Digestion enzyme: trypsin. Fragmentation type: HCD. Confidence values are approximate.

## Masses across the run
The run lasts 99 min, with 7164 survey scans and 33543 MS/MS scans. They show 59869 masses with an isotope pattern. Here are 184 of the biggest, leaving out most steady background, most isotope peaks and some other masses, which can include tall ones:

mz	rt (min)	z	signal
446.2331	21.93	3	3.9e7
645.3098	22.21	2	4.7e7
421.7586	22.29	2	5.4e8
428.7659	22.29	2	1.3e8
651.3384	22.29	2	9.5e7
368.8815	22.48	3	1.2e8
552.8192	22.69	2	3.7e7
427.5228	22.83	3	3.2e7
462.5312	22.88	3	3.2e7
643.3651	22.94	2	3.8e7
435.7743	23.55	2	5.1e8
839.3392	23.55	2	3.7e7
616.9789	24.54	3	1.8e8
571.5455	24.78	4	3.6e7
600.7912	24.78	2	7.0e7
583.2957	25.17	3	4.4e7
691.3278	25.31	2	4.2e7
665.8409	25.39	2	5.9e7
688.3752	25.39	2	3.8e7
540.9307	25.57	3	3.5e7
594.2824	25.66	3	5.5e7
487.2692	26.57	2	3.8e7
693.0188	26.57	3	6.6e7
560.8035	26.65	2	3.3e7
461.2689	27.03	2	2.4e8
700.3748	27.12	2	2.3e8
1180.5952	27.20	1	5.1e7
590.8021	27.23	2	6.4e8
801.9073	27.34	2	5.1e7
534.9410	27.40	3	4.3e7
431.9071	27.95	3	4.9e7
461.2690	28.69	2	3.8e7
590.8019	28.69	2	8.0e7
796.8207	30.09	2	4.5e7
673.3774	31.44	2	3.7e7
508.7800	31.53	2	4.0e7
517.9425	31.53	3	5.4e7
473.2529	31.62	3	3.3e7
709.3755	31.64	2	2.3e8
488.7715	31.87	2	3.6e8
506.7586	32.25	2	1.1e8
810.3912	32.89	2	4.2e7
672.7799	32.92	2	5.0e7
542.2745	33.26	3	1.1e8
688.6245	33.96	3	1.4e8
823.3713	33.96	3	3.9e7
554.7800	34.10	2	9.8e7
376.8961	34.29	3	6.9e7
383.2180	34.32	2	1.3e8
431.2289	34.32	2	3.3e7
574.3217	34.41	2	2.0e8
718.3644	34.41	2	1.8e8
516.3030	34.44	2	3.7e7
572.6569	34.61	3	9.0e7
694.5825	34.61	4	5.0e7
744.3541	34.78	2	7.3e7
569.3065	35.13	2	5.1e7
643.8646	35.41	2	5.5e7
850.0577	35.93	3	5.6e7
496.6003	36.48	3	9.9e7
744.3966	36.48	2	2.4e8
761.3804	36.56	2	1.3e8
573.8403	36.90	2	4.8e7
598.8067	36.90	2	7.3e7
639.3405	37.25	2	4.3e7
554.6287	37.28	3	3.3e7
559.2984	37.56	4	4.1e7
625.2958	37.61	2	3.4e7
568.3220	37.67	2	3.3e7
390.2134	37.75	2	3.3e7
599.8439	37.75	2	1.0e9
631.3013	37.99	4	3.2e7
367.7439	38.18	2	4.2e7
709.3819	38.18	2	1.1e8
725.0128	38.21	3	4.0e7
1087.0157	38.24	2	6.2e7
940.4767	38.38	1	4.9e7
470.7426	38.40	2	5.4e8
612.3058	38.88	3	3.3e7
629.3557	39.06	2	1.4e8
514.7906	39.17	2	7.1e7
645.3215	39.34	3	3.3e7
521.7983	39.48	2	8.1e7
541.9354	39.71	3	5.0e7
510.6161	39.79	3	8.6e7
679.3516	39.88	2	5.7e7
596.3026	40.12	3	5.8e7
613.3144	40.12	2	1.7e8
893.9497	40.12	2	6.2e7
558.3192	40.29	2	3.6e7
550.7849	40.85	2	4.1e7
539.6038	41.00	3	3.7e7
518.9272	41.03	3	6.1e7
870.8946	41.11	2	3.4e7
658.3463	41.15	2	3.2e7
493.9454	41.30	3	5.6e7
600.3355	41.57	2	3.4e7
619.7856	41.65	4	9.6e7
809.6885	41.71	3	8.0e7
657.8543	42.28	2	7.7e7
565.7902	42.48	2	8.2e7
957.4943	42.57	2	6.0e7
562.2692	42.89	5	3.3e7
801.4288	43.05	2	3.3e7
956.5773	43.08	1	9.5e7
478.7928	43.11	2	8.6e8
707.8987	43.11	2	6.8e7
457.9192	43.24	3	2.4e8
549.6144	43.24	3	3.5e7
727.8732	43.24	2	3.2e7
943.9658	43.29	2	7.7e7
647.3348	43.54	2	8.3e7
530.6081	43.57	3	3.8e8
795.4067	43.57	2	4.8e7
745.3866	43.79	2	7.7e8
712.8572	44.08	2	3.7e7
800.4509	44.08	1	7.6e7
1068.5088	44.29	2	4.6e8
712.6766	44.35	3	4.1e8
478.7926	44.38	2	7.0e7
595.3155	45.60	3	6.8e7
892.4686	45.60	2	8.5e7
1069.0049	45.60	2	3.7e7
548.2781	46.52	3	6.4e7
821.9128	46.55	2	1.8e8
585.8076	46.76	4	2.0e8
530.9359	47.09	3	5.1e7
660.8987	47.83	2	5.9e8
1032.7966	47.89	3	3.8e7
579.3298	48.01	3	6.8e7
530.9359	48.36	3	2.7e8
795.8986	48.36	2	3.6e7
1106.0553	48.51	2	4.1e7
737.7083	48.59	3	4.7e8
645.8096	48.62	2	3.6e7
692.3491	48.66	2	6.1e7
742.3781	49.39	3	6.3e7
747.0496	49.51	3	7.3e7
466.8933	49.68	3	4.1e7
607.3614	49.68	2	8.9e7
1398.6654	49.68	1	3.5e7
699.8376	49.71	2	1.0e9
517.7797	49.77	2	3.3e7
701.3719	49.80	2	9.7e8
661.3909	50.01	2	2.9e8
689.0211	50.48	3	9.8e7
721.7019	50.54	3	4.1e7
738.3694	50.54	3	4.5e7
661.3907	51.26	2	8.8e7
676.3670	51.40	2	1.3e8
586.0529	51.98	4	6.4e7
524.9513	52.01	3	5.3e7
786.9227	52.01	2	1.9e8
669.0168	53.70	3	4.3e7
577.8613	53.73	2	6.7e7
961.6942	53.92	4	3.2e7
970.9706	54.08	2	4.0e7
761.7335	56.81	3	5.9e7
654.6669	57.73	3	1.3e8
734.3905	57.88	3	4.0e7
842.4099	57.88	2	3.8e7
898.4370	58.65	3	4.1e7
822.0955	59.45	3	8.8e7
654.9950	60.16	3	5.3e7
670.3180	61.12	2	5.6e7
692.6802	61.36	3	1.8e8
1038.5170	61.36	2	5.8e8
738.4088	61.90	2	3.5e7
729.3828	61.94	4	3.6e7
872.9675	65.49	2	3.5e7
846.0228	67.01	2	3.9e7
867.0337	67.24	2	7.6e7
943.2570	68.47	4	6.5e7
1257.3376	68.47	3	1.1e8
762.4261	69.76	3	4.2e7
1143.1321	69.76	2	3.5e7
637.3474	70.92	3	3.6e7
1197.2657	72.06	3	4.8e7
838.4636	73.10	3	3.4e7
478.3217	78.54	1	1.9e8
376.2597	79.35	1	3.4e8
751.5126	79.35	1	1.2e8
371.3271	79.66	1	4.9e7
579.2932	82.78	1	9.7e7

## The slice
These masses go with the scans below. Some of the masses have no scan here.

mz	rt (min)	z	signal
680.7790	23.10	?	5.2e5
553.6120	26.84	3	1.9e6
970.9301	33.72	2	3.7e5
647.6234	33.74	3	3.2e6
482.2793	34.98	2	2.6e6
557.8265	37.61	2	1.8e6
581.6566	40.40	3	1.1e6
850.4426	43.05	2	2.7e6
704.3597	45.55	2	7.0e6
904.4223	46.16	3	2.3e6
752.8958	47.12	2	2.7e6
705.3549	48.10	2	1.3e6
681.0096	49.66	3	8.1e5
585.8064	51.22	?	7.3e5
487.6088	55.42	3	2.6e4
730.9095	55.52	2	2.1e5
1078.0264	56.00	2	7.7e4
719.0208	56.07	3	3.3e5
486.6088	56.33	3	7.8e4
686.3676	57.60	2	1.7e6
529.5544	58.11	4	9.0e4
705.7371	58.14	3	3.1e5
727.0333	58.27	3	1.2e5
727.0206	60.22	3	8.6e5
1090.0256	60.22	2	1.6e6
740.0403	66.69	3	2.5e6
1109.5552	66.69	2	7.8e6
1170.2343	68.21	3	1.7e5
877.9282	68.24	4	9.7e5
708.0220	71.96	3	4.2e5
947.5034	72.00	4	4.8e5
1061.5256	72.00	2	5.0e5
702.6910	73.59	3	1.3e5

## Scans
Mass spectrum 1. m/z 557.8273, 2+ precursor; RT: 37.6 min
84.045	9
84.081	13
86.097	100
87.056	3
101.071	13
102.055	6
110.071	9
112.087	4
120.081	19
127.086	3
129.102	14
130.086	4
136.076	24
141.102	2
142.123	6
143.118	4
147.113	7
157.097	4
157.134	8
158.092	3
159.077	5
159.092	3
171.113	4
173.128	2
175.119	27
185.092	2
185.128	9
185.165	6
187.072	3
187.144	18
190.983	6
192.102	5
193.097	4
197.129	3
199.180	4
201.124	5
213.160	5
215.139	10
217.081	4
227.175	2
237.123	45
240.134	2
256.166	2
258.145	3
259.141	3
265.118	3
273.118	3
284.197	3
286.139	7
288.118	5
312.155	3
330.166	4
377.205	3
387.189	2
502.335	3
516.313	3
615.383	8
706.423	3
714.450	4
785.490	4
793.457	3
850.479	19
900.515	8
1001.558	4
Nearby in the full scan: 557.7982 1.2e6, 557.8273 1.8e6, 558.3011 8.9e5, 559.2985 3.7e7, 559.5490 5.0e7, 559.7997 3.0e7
Peptide call: ITDAVVLIDR (99%)
Matched peaks: 86.097 [Imm-L/I]; 112.087 [Imm-R-NH3]; 158.092 [y1-NH3]; 175.119 [y1]; 187.144 [a2]; 197.129 [b2-H2O]; 215.139 [b2]; 273.118 [y2-NH3]; 286.139 [int. DAV]; 288.118 [int. TDA]; 312.155 [b3-H2O]; 330.166 [b3]; 387.189 [int. TDAV]; 516.313 [y4]; 615.383 [y5]; 714.450 [y6]; 785.490 [y7]; 900.515 [y8]; 1001.558 [y9]
Likely co-fragmented peptide: TYGSGFLITR/2 at m/z 557.80, with 265.118 [b2]; 502.335 [y4]; 706.423 [y6]; 793.457 [y7]; 850.479 [y8]

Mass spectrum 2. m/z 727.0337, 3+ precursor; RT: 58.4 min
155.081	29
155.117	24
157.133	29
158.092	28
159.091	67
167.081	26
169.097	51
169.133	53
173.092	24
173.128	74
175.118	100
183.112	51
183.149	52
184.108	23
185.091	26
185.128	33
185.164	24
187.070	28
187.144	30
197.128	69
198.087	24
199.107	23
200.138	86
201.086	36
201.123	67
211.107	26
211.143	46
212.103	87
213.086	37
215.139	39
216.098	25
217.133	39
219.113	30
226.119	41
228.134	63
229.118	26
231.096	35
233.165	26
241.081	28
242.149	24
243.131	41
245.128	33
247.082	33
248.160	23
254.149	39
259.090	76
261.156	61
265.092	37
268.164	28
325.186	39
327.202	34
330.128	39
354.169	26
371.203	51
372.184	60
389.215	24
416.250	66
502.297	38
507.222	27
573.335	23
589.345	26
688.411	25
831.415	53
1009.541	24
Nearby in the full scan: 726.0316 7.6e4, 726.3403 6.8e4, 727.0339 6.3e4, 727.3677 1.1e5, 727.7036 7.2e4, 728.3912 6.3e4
Peptide call: EH(ox)LEPNLEGLTVEEAIQNK (40%)
Matched peaks: 261.156 [y2]; 265.092 [b2-H2O]; 371.203 [y3-H2O]; 372.184 [y3-NH3]; 389.215 [y3]; 502.297 [y4]; 507.222 [b4-H2O]; 573.335 [y5]; 831.415 [y7]

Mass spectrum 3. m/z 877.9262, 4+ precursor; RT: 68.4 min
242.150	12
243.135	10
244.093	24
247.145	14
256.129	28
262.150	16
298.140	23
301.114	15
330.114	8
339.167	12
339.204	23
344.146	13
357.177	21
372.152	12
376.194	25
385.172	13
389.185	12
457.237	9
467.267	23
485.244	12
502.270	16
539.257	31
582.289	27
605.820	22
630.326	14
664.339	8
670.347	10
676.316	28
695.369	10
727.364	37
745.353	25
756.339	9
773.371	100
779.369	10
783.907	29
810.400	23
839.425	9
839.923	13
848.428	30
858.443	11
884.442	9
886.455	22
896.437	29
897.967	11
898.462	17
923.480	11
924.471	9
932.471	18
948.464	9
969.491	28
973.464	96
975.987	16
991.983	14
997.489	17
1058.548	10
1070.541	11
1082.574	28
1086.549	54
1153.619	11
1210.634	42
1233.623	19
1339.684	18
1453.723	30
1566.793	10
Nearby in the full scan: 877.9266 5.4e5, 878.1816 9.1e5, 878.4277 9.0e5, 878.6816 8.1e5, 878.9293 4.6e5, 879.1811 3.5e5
Peptide call: YPQLQDLDLFVSC(cam)VEINEGALM(ox)LPHYNSRA (85%)
Matched peaks: 242.150 [int. GAL]; 301.114 [int. NEG]; 339.204 [int. PQL]; 344.146 [int. DLD]; 357.177 [int. LQD]; 372.152 [b3-NH3]; 389.185 [b3]; 467.267 [int. PQLQ]; 485.244 [b4-NH3]; 502.270 [b4]; 582.289 [int. PQLQD]; 630.326 [b5]; 664.339 [y12-H2O²⁺]; 745.353 [b6]; 858.443 [b7]; 884.442 [y23³⁺]; 973.464 [b8]; 1086.549 [b9]; 1153.619 [y10-CH4SO]; 1233.623 [b10]

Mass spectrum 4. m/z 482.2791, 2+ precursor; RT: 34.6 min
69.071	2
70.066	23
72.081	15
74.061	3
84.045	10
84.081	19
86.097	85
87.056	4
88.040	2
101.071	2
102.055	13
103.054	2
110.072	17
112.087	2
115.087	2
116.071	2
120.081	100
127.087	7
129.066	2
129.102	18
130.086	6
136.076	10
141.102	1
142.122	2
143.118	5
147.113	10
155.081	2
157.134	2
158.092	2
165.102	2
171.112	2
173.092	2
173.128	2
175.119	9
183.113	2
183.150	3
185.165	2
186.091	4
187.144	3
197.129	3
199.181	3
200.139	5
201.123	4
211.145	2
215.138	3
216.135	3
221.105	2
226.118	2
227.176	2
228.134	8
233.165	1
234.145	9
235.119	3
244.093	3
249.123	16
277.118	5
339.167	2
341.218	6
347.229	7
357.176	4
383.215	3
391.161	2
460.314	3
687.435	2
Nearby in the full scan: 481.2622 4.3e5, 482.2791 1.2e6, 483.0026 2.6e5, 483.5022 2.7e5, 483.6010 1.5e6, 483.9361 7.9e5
Peptide call: FENLILSK (99%)
Matched peaks: 84.045 [Imm-E-H2O]; 84.081 [Imm-K-NH3]; 86.097 [Imm-L/I]; 87.056 [Imm-N]; 102.055 [Imm-E]; 120.081 [Imm-F]; 129.102 [y1-H2O]; 130.086 [y1-NH3]; 147.113 [y1]; 173.128 [int. LS-CO]; 183.113 [int. LS-H2O]; 199.181 [int. LI-CO]; 200.139 [int. NL-CO]; 201.123 [int. LS]; 216.135 [y2-H2O]; 227.176 [int. LI]; 228.134 [int. NL]; 234.145 [y2]; 244.093 [int. EN]; 249.123 [a2]; 277.118 [b2]; 339.167 [int. ENL-H2O]; 341.218 [int. NLI]; 347.229 [y3]; 357.176 [int. ENL]; 391.161 [b3]; 460.314 [y4]; 687.435 [y6]

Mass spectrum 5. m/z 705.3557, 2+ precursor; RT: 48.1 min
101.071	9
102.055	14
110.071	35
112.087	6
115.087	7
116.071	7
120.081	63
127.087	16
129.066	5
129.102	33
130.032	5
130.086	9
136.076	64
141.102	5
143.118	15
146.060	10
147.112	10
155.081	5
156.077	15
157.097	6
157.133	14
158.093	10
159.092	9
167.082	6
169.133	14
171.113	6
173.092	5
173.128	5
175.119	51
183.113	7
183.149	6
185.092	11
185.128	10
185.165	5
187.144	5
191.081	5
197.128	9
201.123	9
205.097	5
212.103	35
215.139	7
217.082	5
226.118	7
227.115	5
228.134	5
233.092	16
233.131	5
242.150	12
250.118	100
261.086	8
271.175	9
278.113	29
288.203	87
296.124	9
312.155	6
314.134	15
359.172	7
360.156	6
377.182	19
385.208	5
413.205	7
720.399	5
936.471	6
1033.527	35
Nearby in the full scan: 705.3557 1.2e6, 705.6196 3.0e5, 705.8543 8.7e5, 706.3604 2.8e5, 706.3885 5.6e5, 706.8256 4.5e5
Peptide call: NYVPSEVAFDIR (99%)
Matched peaks: 102.055 [Imm-E]; 112.087 [Imm-R-NH3]; 120.081 [Imm-F]; 136.076 [Imm-Y]; 143.118 [int. VA-CO]; 157.097 [int. PS-CO]; 158.093 [y1-NH3]; 167.082 [int. PS-H2O]; 169.133 [int. VP-CO]; 171.113 [int. VA]; 175.119 [y1]; 185.092 [int. PS]; 197.128 [int. VP]; 217.082 [int. SE]; 250.118 [a2]; 261.086 [b2-NH3]; 271.175 [y2-NH3]; 278.113 [b2]; 288.203 [y2]; 296.124 [int. PSE-H2O]; 314.134 [int. PSE]; 359.172 [b3-H2O]; 360.156 [b3-NH3]; 377.182 [b3]; 413.205 [int. VPSE]; 720.399 [y6]; 936.471 [y8]; 1033.527 [y9]

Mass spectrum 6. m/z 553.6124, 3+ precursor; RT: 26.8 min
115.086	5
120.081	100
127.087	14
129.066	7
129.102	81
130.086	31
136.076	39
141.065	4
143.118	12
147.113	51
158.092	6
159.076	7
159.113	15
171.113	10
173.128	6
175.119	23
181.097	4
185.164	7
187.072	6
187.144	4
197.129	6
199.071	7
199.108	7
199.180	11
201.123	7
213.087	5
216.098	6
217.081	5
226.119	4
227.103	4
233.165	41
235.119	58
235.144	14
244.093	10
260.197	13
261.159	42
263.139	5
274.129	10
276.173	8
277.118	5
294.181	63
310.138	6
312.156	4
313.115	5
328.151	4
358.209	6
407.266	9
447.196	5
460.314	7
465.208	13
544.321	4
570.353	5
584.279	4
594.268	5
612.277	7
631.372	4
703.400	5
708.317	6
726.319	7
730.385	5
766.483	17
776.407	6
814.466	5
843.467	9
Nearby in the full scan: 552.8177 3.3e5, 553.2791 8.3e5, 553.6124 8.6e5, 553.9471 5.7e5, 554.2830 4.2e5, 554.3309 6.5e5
Peptide call: HPTEFNAGTNESILK as its M+1 isotope (99%)
Matched peaks: 120.081 [Imm-F]; 129.102 [y1-H2O]; 130.086 [y1-NH3]; 147.113 [y1]; 187.144 [y3²⁺]; 235.119 [b2]; 260.197 [y2]; 310.138 [int. PTE-H2O]; 328.151 [int. PTE]; 447.196 [b4-H2O]; 460.314 [y4]; 465.208 [b4]; 584.279 [a5]; 594.268 [b5-H2O]; 612.277 [b5]; 703.400 [y6]; 726.319 [b6]

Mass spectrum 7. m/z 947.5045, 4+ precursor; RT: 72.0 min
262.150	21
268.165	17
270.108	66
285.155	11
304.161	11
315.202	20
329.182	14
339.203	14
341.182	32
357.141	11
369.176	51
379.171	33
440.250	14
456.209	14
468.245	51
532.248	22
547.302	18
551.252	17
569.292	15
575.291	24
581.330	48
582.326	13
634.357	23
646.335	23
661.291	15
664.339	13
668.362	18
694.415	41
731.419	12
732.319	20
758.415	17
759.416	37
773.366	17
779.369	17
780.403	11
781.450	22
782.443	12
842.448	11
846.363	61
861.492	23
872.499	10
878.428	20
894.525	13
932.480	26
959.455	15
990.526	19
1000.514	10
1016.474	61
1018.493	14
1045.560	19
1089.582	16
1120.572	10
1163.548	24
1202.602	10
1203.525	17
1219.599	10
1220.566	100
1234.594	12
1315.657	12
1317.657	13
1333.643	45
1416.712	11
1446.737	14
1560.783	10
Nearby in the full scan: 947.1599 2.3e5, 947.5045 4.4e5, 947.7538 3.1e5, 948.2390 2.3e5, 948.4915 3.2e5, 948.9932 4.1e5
Peptide call: LSPGDVFVIPAGHPVAINASSDLNLIGLGINAENNER as its M+3 isotope (85%)
Matched peaks: 304.161 [y2]; 532.248 [y4]; 569.292 [b6]; 661.291 [y5]; 732.319 [y6]; 846.363 [y7]; 959.455 [y8]; 990.526 [y29³⁺]; 1000.514 [y19²⁺]; 1016.474 [y9]

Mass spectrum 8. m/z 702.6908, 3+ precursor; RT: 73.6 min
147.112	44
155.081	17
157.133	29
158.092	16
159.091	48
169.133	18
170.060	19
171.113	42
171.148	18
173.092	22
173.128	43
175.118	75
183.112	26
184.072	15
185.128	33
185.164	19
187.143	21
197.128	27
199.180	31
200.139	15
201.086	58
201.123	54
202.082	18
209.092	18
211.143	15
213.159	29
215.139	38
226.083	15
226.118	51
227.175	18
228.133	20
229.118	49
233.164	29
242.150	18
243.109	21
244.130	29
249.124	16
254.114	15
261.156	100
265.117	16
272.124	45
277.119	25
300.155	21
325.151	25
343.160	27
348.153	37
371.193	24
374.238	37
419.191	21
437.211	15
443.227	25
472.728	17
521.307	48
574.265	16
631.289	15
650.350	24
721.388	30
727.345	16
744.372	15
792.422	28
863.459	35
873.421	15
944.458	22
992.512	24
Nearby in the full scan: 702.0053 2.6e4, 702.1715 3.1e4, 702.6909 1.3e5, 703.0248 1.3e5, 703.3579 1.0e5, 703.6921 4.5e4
Peptide call: LSNQMGLEAAVEAAAEFLNK (99%)
Matched peaks: 147.112 [y1]; 173.128 [a2]; 183.112 [b2-H2O]; 201.123 [b2]; 242.150 [int. AAV]; 244.130 [y2-NH3]; 254.114 [int. EAA-H2O]; 261.156 [y2]; 272.124 [int. EAA]; 300.155 [int. GLE]; 343.160 [int. EAAA]; 348.153 [int. AEF]; 371.193 [int. GLEA]; 374.238 [y3]; 419.191 [int. AAEF]; 443.227 [b4]; 521.307 [y4]; 574.265 [b5]; 631.289 [b6]; 650.350 [y5]; 721.388 [y6]; 727.345 [b7-NH3]; 744.372 [b7]; 792.422 [y7]; 863.459 [y8]; 873.421 [b8]; 944.458 [b9]; 992.512 [y9]

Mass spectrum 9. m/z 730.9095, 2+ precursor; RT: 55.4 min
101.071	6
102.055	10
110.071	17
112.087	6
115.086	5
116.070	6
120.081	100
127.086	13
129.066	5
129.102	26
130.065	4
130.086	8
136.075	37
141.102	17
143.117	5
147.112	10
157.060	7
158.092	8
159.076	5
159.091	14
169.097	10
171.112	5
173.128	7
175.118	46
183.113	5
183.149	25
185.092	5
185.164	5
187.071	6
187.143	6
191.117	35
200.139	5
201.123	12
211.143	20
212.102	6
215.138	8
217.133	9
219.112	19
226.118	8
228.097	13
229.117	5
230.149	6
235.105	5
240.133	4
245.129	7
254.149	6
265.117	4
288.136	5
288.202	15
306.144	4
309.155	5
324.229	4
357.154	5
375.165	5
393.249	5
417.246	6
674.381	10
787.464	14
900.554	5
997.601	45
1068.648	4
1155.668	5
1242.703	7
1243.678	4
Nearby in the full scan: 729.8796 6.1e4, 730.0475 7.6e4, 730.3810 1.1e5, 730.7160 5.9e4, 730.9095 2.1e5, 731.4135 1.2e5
Peptide call: AFSSAPIISLAVER (99%)
Matched peaks: 102.055 [Imm-E]; 112.087 [Imm-R-NH3]; 120.081 [Imm-F]; 141.102 [int. AP-CO]; 143.117 [int. AV-CO]; 158.092 [y1-NH3]; 159.076 [int. SA]; 169.097 [int. AP]; 171.112 [int. AV]; 173.128 [int. IS-CO]; 175.118 [y1]; 183.113 [int. IS-H2O]; 183.149 [int. PI-CO]; 191.117 [a2]; 201.123 [int. IS]; 211.143 [int. PI]; 219.112 [b2]; 229.117 [int. VE]; 235.105 [int. FS]; 288.136 [b3-H2O]; 306.144 [b3]; 324.229 [int. PII]; 375.165 [b4-H2O]; 674.381 [y6]; 787.464 [y7]; 900.554 [y8]; 997.601 [y9]; 1155.668 [y11]; 1242.703 [y12]

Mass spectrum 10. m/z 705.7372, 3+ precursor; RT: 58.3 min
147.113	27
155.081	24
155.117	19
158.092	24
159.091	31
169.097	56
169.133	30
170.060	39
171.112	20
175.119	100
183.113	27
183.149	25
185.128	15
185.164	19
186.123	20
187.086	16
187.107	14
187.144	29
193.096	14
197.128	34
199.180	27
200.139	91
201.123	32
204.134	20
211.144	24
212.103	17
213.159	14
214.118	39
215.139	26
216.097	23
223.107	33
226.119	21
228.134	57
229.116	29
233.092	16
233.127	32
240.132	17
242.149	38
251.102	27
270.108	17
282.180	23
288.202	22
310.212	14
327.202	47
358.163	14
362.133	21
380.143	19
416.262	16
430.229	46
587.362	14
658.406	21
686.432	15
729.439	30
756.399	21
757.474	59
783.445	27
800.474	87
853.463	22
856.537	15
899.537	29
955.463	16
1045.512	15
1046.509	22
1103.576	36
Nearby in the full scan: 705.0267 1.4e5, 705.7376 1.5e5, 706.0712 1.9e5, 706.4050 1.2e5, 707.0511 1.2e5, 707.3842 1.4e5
Peptide call: YSEVKPALTNLVAAAK(carb)QIR (90%)
Matched peaks: 158.092 [y1-NH3]; 175.119 [y1]; 214.118 [int. AAA]; 223.107 [a2]; 233.092 [b2-H2O]; 242.149 [int. VAA]; 251.102 [b2]; 282.180 [int. PAL]; 288.202 [y2]; 327.202 [int. NLV]; 362.133 [b3-H2O]; 380.143 [b3]; 416.262 [y3]; 587.362 [y4]; 658.406 [y5]; 729.439 [y6]; 756.399 [b15-NH3²⁺]; 783.445 [y7-NH3]; 800.474 [y7]; 899.537 [y8]; 1103.576 [b10]

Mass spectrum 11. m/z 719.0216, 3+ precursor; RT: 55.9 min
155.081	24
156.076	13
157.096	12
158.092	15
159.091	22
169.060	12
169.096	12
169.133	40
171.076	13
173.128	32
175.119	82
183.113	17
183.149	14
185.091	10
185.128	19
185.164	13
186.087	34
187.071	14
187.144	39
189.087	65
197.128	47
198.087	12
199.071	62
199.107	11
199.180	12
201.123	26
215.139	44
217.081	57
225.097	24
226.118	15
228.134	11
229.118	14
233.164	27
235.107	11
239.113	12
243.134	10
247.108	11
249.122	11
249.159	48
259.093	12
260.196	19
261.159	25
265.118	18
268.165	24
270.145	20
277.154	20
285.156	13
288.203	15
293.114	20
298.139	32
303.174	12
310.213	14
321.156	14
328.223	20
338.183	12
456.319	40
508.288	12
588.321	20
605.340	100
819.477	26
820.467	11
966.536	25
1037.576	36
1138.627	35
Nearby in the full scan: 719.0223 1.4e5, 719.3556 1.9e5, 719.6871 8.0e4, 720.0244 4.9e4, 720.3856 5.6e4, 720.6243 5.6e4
Peptide call: DTVGQYESHTAFTLPGLYR (99%)
Matched peaks: 158.092 [y1-NH3]; 175.119 [y1]; 189.087 [a2]; 199.071 [b2-H2O]; 217.081 [b2]; 268.165 [int. LPG]; 285.156 [int. VGQ]; 298.139 [b3-H2O]; 303.174 [y5²⁺]; 321.156 [y2-NH3]; 338.183 [y2]; 508.288 [y4]; 605.340 [y5]; 819.477 [y7]; 966.536 [y8]; 1037.576 [y9]; 1138.627 [y10]

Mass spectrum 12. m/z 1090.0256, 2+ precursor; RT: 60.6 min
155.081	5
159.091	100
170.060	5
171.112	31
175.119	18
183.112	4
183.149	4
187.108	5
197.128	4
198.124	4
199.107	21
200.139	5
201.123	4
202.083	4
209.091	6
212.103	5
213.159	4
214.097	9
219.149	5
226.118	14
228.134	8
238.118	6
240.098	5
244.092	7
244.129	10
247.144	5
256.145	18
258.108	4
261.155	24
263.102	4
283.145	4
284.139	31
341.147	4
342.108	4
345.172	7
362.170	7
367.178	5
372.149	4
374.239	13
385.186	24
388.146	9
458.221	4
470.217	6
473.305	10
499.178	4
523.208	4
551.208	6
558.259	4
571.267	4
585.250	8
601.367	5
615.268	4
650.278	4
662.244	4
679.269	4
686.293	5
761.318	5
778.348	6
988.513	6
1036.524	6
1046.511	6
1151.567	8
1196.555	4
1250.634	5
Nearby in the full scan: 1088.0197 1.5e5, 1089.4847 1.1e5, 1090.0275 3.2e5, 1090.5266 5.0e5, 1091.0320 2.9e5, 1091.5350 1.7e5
Peptide call: TPWWDGSVVYGSNEQVLNK (99%)
Matched peaks: 159.091 [Imm-W]; 171.112 [a2]; 187.108 [int. SV]; 199.107 [b2]; 200.139 [int. QV-CO]; 202.083 [int. SN]; 213.159 [int. VL]; 228.134 [int. QV]; 240.098 [int. EQ-H2O]; 244.092 [int. NE]; 244.129 [y2-NH3]; 256.145 [int. PW-CO]; 258.108 [int. EQ]; 261.155 [y2]; 284.139 [int. PW]; 367.178 [b3-H2O]; 372.149 [int. NEQ]; 374.239 [y3]; 385.186 [b3]; 388.146 [int. GSNE]; 470.217 [int. PWW]; 473.305 [y4]; 571.267 [b4]; 601.367 [y5]; 686.293 [b5]; 988.513 [y9]; 1151.567 [y10]; 1250.634 [y11]

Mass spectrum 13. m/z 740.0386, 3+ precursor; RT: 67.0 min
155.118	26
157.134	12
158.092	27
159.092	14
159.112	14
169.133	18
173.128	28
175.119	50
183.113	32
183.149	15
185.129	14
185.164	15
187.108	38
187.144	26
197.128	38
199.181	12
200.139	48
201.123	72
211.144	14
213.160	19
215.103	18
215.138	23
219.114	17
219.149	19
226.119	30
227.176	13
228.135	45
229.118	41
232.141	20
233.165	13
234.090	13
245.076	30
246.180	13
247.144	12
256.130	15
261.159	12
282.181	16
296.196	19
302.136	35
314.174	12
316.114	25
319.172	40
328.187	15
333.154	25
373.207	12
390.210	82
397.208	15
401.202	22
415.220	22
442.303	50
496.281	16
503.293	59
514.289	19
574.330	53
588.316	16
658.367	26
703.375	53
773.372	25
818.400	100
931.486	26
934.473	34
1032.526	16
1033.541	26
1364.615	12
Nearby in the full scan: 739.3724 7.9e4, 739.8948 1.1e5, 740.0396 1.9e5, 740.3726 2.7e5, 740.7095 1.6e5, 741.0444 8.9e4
Peptide call: ISVDVLNLDGC(cam)TIDEALASGR (99%)
Matched peaks: 157.134 [int. AL-CO]; 158.092 [y1-NH3]; 159.112 [int. SV-CO]; 173.128 [a2]; 175.119 [y1]; 183.113 [b2-H2O]; 185.129 [int. AL]; 185.164 [int. VL-CO]; 187.108 [int. SV]; 187.144 [int. TI-CO]; 197.128 [int. TI-H2O]; 200.139 [int. LN-CO]; 201.123 [b2]; 213.160 [int. VL]; 215.103 [int. VD]; 215.138 [int. TI]; 228.135 [int. LN]; 229.118 [int. LD]; 232.141 [y2]; 245.076 [int. DE]; 282.181 [b3-H2O]; 302.136 [int. SVD]; 314.174 [int. VDV]; 316.114 [int. DEA]; 319.172 [y3]; 328.187 [int. DVL]; 390.210 [y4]; 397.208 [b4-H2O]; 401.202 [int. SVDV]; 415.220 [b4]; 496.281 [b5-H2O]; 503.293 [y5]; 514.289 [b5]; 574.330 [y6]; 703.375 [y7]; 818.400 [y8]; 931.486 [y9]; 1032.526 [y10]; 1364.615 [y13]

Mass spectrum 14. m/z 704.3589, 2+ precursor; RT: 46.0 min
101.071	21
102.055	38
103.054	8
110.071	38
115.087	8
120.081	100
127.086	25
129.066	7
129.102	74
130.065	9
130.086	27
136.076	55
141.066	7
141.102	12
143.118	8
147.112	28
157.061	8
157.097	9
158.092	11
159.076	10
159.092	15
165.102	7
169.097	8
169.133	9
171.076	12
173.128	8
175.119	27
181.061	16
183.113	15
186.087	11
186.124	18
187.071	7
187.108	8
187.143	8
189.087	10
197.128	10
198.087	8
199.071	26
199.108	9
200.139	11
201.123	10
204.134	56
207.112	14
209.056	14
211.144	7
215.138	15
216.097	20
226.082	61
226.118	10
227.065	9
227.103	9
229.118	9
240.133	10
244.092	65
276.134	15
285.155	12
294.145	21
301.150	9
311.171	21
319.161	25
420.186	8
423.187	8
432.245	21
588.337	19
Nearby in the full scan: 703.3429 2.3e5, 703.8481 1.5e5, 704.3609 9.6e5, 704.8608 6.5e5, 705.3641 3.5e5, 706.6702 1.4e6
Peptide call: ENITSFQGVLDGK (99%)
Matched peaks: 101.071 [Imm-Q]; 102.055 [a1]; 120.081 [Imm-F]; 129.102 [y1-H2O]; 130.086 [y1-NH3]; 147.112 [y1]; 157.097 [int. GV]; 158.092 [int. QG-CO]; 171.076 [int. TS-H2O]; 186.087 [int. QG]; 186.124 [y2-H2O]; 187.108 [y2-NH3]; 187.143 [int. IT-CO]; 189.087 [int. TS]; 197.128 [int. IT-H2O]; 201.123 [int. LD-CO]; 204.134 [y2]; 215.138 [int. IT]; 216.097 [a2]; 226.082 [b2-H2O]; 227.065 [b2-NH3]; 229.118 [int. LD]; 244.092 [b2]; 276.134 [int. FQ]; 285.155 [int. QGV]; 301.150 [y3-H2O]; 319.161 [y3]; 420.186 [int. SFQG]; 432.245 [y4]; 588.337 [y6]

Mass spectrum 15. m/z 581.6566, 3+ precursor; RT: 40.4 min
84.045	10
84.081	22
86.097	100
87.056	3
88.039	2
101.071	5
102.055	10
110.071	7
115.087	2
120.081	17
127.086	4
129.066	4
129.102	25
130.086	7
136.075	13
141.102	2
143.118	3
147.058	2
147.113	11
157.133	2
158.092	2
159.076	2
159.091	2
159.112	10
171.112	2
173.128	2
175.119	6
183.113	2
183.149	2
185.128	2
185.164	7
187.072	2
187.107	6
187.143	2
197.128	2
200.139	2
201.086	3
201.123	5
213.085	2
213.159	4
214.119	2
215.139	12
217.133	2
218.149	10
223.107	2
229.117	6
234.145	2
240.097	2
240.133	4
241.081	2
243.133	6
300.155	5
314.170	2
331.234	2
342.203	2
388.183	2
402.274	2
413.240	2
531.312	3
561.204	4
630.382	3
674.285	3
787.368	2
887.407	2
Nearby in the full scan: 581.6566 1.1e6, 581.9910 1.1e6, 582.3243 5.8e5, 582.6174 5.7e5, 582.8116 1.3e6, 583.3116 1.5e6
Peptide call: LEEQKGSDILVEAIAK (99%)
Matched peaks: 84.045 [Imm-E-H2O]; 84.081 [Imm-K-NH3]; 86.097 [Imm-L/I]; 88.039 [Imm-D]; 101.071 [Imm-Q]; 102.055 [Imm-E]; 129.102 [y1-H2O]; 130.086 [y1-NH3]; 147.113 [y1]; 157.133 [int. AI-CO]; 185.128 [int. AI]; 185.164 [int. LV-CO]; 200.139 [y2-H2O]; 201.086 [int. EA]; 201.123 [y2-NH3]; 213.159 [int. LV]; 215.139 [a2]; 218.149 [y2]; 229.117 [int. DI]; 243.133 [b2]; 300.155 [int. VEA]; 314.170 [int. EAI]; 331.234 [y3]; 342.203 [int. DIL]; 388.183 [int. KGSD]; 402.274 [y4]; 413.240 [int. LVEA]; 531.312 [y5]; 630.382 [y6]; 887.407 [b8]

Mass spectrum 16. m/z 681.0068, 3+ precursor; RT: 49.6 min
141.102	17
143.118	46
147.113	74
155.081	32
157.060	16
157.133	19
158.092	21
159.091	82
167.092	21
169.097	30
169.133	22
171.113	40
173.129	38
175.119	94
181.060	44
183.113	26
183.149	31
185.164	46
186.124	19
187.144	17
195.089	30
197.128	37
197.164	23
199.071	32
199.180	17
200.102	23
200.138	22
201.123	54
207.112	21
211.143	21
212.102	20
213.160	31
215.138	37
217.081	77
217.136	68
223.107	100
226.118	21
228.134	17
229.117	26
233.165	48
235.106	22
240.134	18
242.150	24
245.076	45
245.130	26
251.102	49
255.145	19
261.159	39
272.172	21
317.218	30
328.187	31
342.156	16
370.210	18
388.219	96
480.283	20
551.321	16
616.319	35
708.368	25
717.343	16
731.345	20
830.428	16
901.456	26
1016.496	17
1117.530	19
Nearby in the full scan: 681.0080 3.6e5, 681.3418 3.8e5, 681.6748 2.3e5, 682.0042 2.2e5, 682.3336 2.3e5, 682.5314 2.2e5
Peptide call: DENFGHLKSSDFLAYGIK (65%)
Matched peaks: 147.113 [y1]; 217.081 [a2]; 245.076 [b2]; 317.218 [y3]; 480.283 [y4]; 551.321 [y5]

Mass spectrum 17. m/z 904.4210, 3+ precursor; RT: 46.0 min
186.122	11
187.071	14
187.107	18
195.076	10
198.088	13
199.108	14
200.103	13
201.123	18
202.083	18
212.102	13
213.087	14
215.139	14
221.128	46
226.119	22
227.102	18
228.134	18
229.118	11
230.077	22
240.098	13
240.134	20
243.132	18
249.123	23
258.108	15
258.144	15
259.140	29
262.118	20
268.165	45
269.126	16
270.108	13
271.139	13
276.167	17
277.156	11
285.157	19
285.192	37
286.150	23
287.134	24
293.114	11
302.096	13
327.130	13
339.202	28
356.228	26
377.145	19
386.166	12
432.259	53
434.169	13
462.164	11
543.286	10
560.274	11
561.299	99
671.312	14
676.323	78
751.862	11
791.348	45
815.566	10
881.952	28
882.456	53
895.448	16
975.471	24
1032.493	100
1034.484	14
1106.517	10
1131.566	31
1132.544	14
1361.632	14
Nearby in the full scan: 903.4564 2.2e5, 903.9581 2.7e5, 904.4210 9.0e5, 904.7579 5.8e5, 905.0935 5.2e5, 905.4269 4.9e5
Peptide call: LK(carb)AADQM(ox)TGQTFNDVGALDDEGVTR (40%)
Matched peaks: 187.071 [int. AD]; 201.123 [int. VT]; 202.083 [int. ND-CO]; 221.128 [int. TF-CO]; 228.134 [int. VGA]; 229.118 [int. LD]; 230.077 [int. ND]; 240.134 [int. GVT-H2O]; 249.123 [int. TF]; 258.108 [int. AAD]; 258.144 [int. GVT]; 259.140 [y2-NH3]; 262.118 [int. FN]; 268.165 [b2-NH3]; 269.126 [int. TGQ-H2O]; 276.167 [y2]; 285.192 [b2]; 287.134 [int. TGQ]; 302.096 [int. DEG]; 339.202 [b3-NH3]; 356.228 [b3]; 377.145 [int. FND]; 386.166 [int. AADQ]; 432.259 [y4]; 434.169 [int. QM(ox)TG]; 462.164 [int. ADQM(ox)]; 543.286 [y5-H2O]; 561.299 [y5]; 676.323 [y6]; 791.348 [y7]; 1032.493 [y10]; 1131.566 [y11]

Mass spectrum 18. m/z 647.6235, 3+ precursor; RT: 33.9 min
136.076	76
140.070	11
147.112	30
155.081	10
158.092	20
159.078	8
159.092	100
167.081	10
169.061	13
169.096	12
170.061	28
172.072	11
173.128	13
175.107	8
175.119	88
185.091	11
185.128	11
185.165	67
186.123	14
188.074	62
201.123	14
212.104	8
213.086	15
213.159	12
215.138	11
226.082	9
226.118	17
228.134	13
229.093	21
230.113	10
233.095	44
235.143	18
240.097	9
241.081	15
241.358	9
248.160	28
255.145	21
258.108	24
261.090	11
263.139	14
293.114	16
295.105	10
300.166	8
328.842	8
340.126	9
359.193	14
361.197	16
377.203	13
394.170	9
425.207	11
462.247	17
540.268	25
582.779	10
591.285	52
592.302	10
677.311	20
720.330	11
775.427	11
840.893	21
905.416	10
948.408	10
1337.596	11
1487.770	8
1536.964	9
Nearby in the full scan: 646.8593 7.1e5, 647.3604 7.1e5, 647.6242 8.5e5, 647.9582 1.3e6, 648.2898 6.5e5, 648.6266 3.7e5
Peptide call: MEGGNVGDTGFREETWR (99%)
Matched peaks: 158.092 [y1-NH3]; 159.092 [Imm-W]; 175.119 [y1]; 229.093 [int. GGN]; 233.095 [a2]; 261.090 [b2]; 361.197 [y2]; 462.247 [y3]; 582.779 [y9-NH3²⁺]; 591.285 [y4]; 677.311 [y11²⁺]; 720.330 [y5]; 840.893 [y15²⁺]; 905.416 [y16²⁺]

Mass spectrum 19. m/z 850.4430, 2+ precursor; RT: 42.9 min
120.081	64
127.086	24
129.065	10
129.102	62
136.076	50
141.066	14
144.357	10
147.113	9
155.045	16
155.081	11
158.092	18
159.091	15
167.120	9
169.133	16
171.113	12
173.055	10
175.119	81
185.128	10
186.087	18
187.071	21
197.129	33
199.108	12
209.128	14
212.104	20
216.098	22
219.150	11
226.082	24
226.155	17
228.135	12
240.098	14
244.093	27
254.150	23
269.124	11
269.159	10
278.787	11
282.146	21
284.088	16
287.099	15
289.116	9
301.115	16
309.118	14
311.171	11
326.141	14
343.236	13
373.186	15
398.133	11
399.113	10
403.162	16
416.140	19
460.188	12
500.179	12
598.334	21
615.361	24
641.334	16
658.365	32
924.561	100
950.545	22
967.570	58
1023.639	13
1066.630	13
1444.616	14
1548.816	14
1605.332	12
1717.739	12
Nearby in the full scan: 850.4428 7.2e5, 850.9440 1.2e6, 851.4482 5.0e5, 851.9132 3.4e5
Peptide call: ADGNEFVPVIPK(carb)NTR (40%)
Matched peaks: 120.081 [Imm-F]; 158.092 [y1-NH3]; 175.119 [y1]; 187.071 [b2]; 216.098 [a3]; 226.082 [b3-H2O]; 244.093 [b3]; 287.099 [int. DGN]; 301.115 [int. GNE]; 373.186 [y3-NH3]; 416.140 [int. DGNE]; 641.334 [y5-NH3]; 658.365 [y5]; 950.545 [y8-NH3]; 967.570 [y8]; 1066.630 [y9]

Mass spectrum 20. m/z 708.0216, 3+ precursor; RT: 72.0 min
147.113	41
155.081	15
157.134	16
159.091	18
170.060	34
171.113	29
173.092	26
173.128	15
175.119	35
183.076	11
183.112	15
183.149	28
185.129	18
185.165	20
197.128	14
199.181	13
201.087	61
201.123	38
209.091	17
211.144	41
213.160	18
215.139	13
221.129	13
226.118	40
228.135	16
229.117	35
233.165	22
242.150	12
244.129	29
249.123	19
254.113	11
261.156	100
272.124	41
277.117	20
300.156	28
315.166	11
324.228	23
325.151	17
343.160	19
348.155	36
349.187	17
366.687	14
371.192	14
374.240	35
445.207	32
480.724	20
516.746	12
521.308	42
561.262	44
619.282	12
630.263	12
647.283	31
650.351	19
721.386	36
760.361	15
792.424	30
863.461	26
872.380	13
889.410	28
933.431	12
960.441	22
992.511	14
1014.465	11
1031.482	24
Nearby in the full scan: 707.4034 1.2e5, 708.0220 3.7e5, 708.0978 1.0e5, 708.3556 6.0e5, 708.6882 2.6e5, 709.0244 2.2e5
Against scan 8, this peptide measures about 15.99 Da heavier. The peaks in common include that scan's y2, y3, y4, y5, y6, y7, y8 and y9. Shifted by that mass: scan 8's b6 to 647.283, b7 to 760.361, b8 to 889.410, b9 to 960.441.
Peptide call: LSNQM(ox)GLEAAVEAAAEFLNK (99%)
Matched peaks: 147.113 [y1]; 173.128 [a2]; 183.112 [b2-H2O]; 201.123 [b2]; 242.150 [int. AAV]; 244.129 [y2-NH3]; 254.113 [int. EAA-H2O]; 261.156 [y2]; 272.124 [int. EAA]; 300.156 [int. GLE]; 315.166 [b3]; 343.160 [int. EAAA]; 348.155 [int. AEF]; 371.192 [int. GLEA]; 374.240 [y3]; 521.308 [y4]; 619.282 [a6]; 647.283 [b6]; 650.351 [y5]; 721.386 [y6]; 760.361 [b7]; 792.424 [y7]; 863.461 [y8]; 872.380 [b8-NH3]; 889.410 [b8]; 960.441 [b9]; 992.511 [y9]; 1014.465 [b10-NH3]; 1031.482 [b10]

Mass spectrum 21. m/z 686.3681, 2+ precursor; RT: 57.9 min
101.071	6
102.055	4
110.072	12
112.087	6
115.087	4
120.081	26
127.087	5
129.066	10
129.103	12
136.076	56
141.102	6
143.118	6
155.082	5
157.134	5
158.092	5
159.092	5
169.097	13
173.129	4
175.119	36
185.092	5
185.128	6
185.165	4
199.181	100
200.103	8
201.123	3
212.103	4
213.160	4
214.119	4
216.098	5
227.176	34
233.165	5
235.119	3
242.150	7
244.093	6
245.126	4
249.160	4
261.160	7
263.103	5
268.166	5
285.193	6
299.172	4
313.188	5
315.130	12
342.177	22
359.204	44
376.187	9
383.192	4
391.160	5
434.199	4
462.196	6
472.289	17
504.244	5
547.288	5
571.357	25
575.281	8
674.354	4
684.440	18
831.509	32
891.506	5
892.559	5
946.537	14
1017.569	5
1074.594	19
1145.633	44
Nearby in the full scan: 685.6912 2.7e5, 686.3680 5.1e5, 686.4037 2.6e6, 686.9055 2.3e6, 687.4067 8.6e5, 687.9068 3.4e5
Peptide call: not identified

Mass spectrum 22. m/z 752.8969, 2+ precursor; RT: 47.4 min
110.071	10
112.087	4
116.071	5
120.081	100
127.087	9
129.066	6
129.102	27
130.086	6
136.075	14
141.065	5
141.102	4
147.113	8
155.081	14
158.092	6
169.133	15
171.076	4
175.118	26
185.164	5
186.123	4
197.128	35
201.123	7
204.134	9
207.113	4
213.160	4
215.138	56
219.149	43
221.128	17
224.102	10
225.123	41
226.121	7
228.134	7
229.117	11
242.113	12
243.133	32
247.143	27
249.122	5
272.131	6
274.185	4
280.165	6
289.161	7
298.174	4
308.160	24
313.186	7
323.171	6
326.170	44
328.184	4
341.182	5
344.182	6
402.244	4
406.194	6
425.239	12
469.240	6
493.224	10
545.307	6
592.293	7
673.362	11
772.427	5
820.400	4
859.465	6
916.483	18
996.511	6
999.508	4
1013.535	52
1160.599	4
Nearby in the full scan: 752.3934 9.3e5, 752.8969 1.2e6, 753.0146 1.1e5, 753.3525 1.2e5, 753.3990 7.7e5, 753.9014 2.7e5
Peptide call: FVIEPVEVVSSDGK (99%)
Matched peaks: 120.081 [Imm-F]; 129.102 [y1-H2O]; 130.086 [y1-NH3]; 147.113 [y1]; 186.123 [y2-H2O]; 204.134 [y2]; 219.149 [a2]; 247.143 [b2]; 308.160 [int. EPV-H2O]; 326.170 [int. EPV]; 328.184 [int. VEV]; 406.194 [y4]; 425.239 [int. PVEV]; 493.224 [y5]; 592.293 [y6]; 820.400 [y8]

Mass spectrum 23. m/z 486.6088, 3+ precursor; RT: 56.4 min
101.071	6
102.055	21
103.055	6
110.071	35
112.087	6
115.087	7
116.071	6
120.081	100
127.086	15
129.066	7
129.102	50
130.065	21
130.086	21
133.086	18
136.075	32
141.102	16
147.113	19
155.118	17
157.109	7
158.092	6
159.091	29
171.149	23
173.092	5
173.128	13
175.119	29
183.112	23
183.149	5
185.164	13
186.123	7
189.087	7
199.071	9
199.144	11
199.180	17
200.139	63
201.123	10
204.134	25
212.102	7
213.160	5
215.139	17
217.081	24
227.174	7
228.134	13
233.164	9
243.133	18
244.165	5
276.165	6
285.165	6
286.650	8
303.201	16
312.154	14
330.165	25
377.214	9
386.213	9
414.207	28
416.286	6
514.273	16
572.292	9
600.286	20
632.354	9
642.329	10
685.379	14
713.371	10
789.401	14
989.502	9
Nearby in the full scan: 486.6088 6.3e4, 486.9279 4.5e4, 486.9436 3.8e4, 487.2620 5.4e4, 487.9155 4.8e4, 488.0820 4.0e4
Peptide call: RQEWLLSELVGK (99%)
Matched peaks: 101.071 [Imm-Q]; 102.055 [Imm-E]; 112.087 [Imm-R-NH3]; 129.102 [y1-H2O]; 130.086 [y1-NH3]; 147.113 [y1]; 159.091 [Imm-W]; 186.123 [y2-H2O]; 204.134 [y2]; 285.165 [b2]; 303.201 [y3]; 386.213 [a3]; 414.207 [b3]; 416.286 [y4]; 572.292 [a4]; 600.286 [b4]; 632.354 [y6]; 685.379 [a5]; 713.371 [b5]
Likely co-fragmented peptide: NLIESLFQHTTR/3 at m/z 486.93, with 175.119 [y1]; 228.134 [b2]; 276.165 [y2]; 377.214 [y3]; 514.273 [y4]; 642.329 [y5]; 789.401 [y6]

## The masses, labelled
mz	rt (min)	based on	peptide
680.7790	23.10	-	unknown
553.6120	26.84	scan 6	HPTEFNAGTNESILK as its M+1 isotope
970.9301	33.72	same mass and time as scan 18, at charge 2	MEGGNVGDTGFREETWR
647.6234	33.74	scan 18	MEGGNVGDTGFREETWR
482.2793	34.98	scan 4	FENLILSK
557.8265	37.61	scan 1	ITDAVVLIDR
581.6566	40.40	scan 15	LEEQKGSDILVEAIAK
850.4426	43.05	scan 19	ADGNEFVPVIPK(carb)NTR (only a guess)
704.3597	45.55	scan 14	ENITSFQGVLDGK
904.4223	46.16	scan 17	LK(carb)AADQM(ox)TGQTFNDVGALDDEGVTR (only a guess)
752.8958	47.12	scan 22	FVIEPVEVVSSDGK
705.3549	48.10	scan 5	NYVPSEVAFDIR
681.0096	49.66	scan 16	DENFGHLKSSDFLAYGIK (uncertain)
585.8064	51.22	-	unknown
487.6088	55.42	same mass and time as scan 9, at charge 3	AFSSAPIISLAVER
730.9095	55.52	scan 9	AFSSAPIISLAVER
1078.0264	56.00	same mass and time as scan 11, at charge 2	DTVGQYESHTAFTLPGLYR
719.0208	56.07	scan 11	DTVGQYESHTAFTLPGLYR
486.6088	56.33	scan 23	RQEWLLSELVGK
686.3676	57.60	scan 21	unknown
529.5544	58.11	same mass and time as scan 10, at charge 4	YSEVKPALTNLVAAAK(carb)QIR
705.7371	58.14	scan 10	YSEVKPALTNLVAAAK(carb)QIR
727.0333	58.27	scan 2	EH(ox)LEPNLEGLTVEEAIQNK (only a guess)
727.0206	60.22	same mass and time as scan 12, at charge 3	TPWWDGSVVYGSNEQVLNK
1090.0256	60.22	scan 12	TPWWDGSVVYGSNEQVLNK
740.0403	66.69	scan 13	ISVDVLNLDGC(cam)TIDEALASGR
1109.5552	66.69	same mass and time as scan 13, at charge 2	ISVDVLNLDGC(cam)TIDEALASGR
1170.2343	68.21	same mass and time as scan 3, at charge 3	YPQLQDLDLFVSC(cam)VEINEGALM(ox)LPHYNSRA
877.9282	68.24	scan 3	YPQLQDLDLFVSC(cam)VEINEGALM(ox)LPHYNSRA
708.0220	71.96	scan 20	LSNQM(ox)GLEAAVEAAAEFLNK
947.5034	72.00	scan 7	LSPGDVFVIPAGHPVAINASSDLNLIGLGINAENNER as its M+3 isotope
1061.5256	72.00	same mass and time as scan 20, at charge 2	LSNQM(ox)GLEAAVEAAAEFLNK
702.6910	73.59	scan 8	LSNQMGLEAAVEAAAEFLNK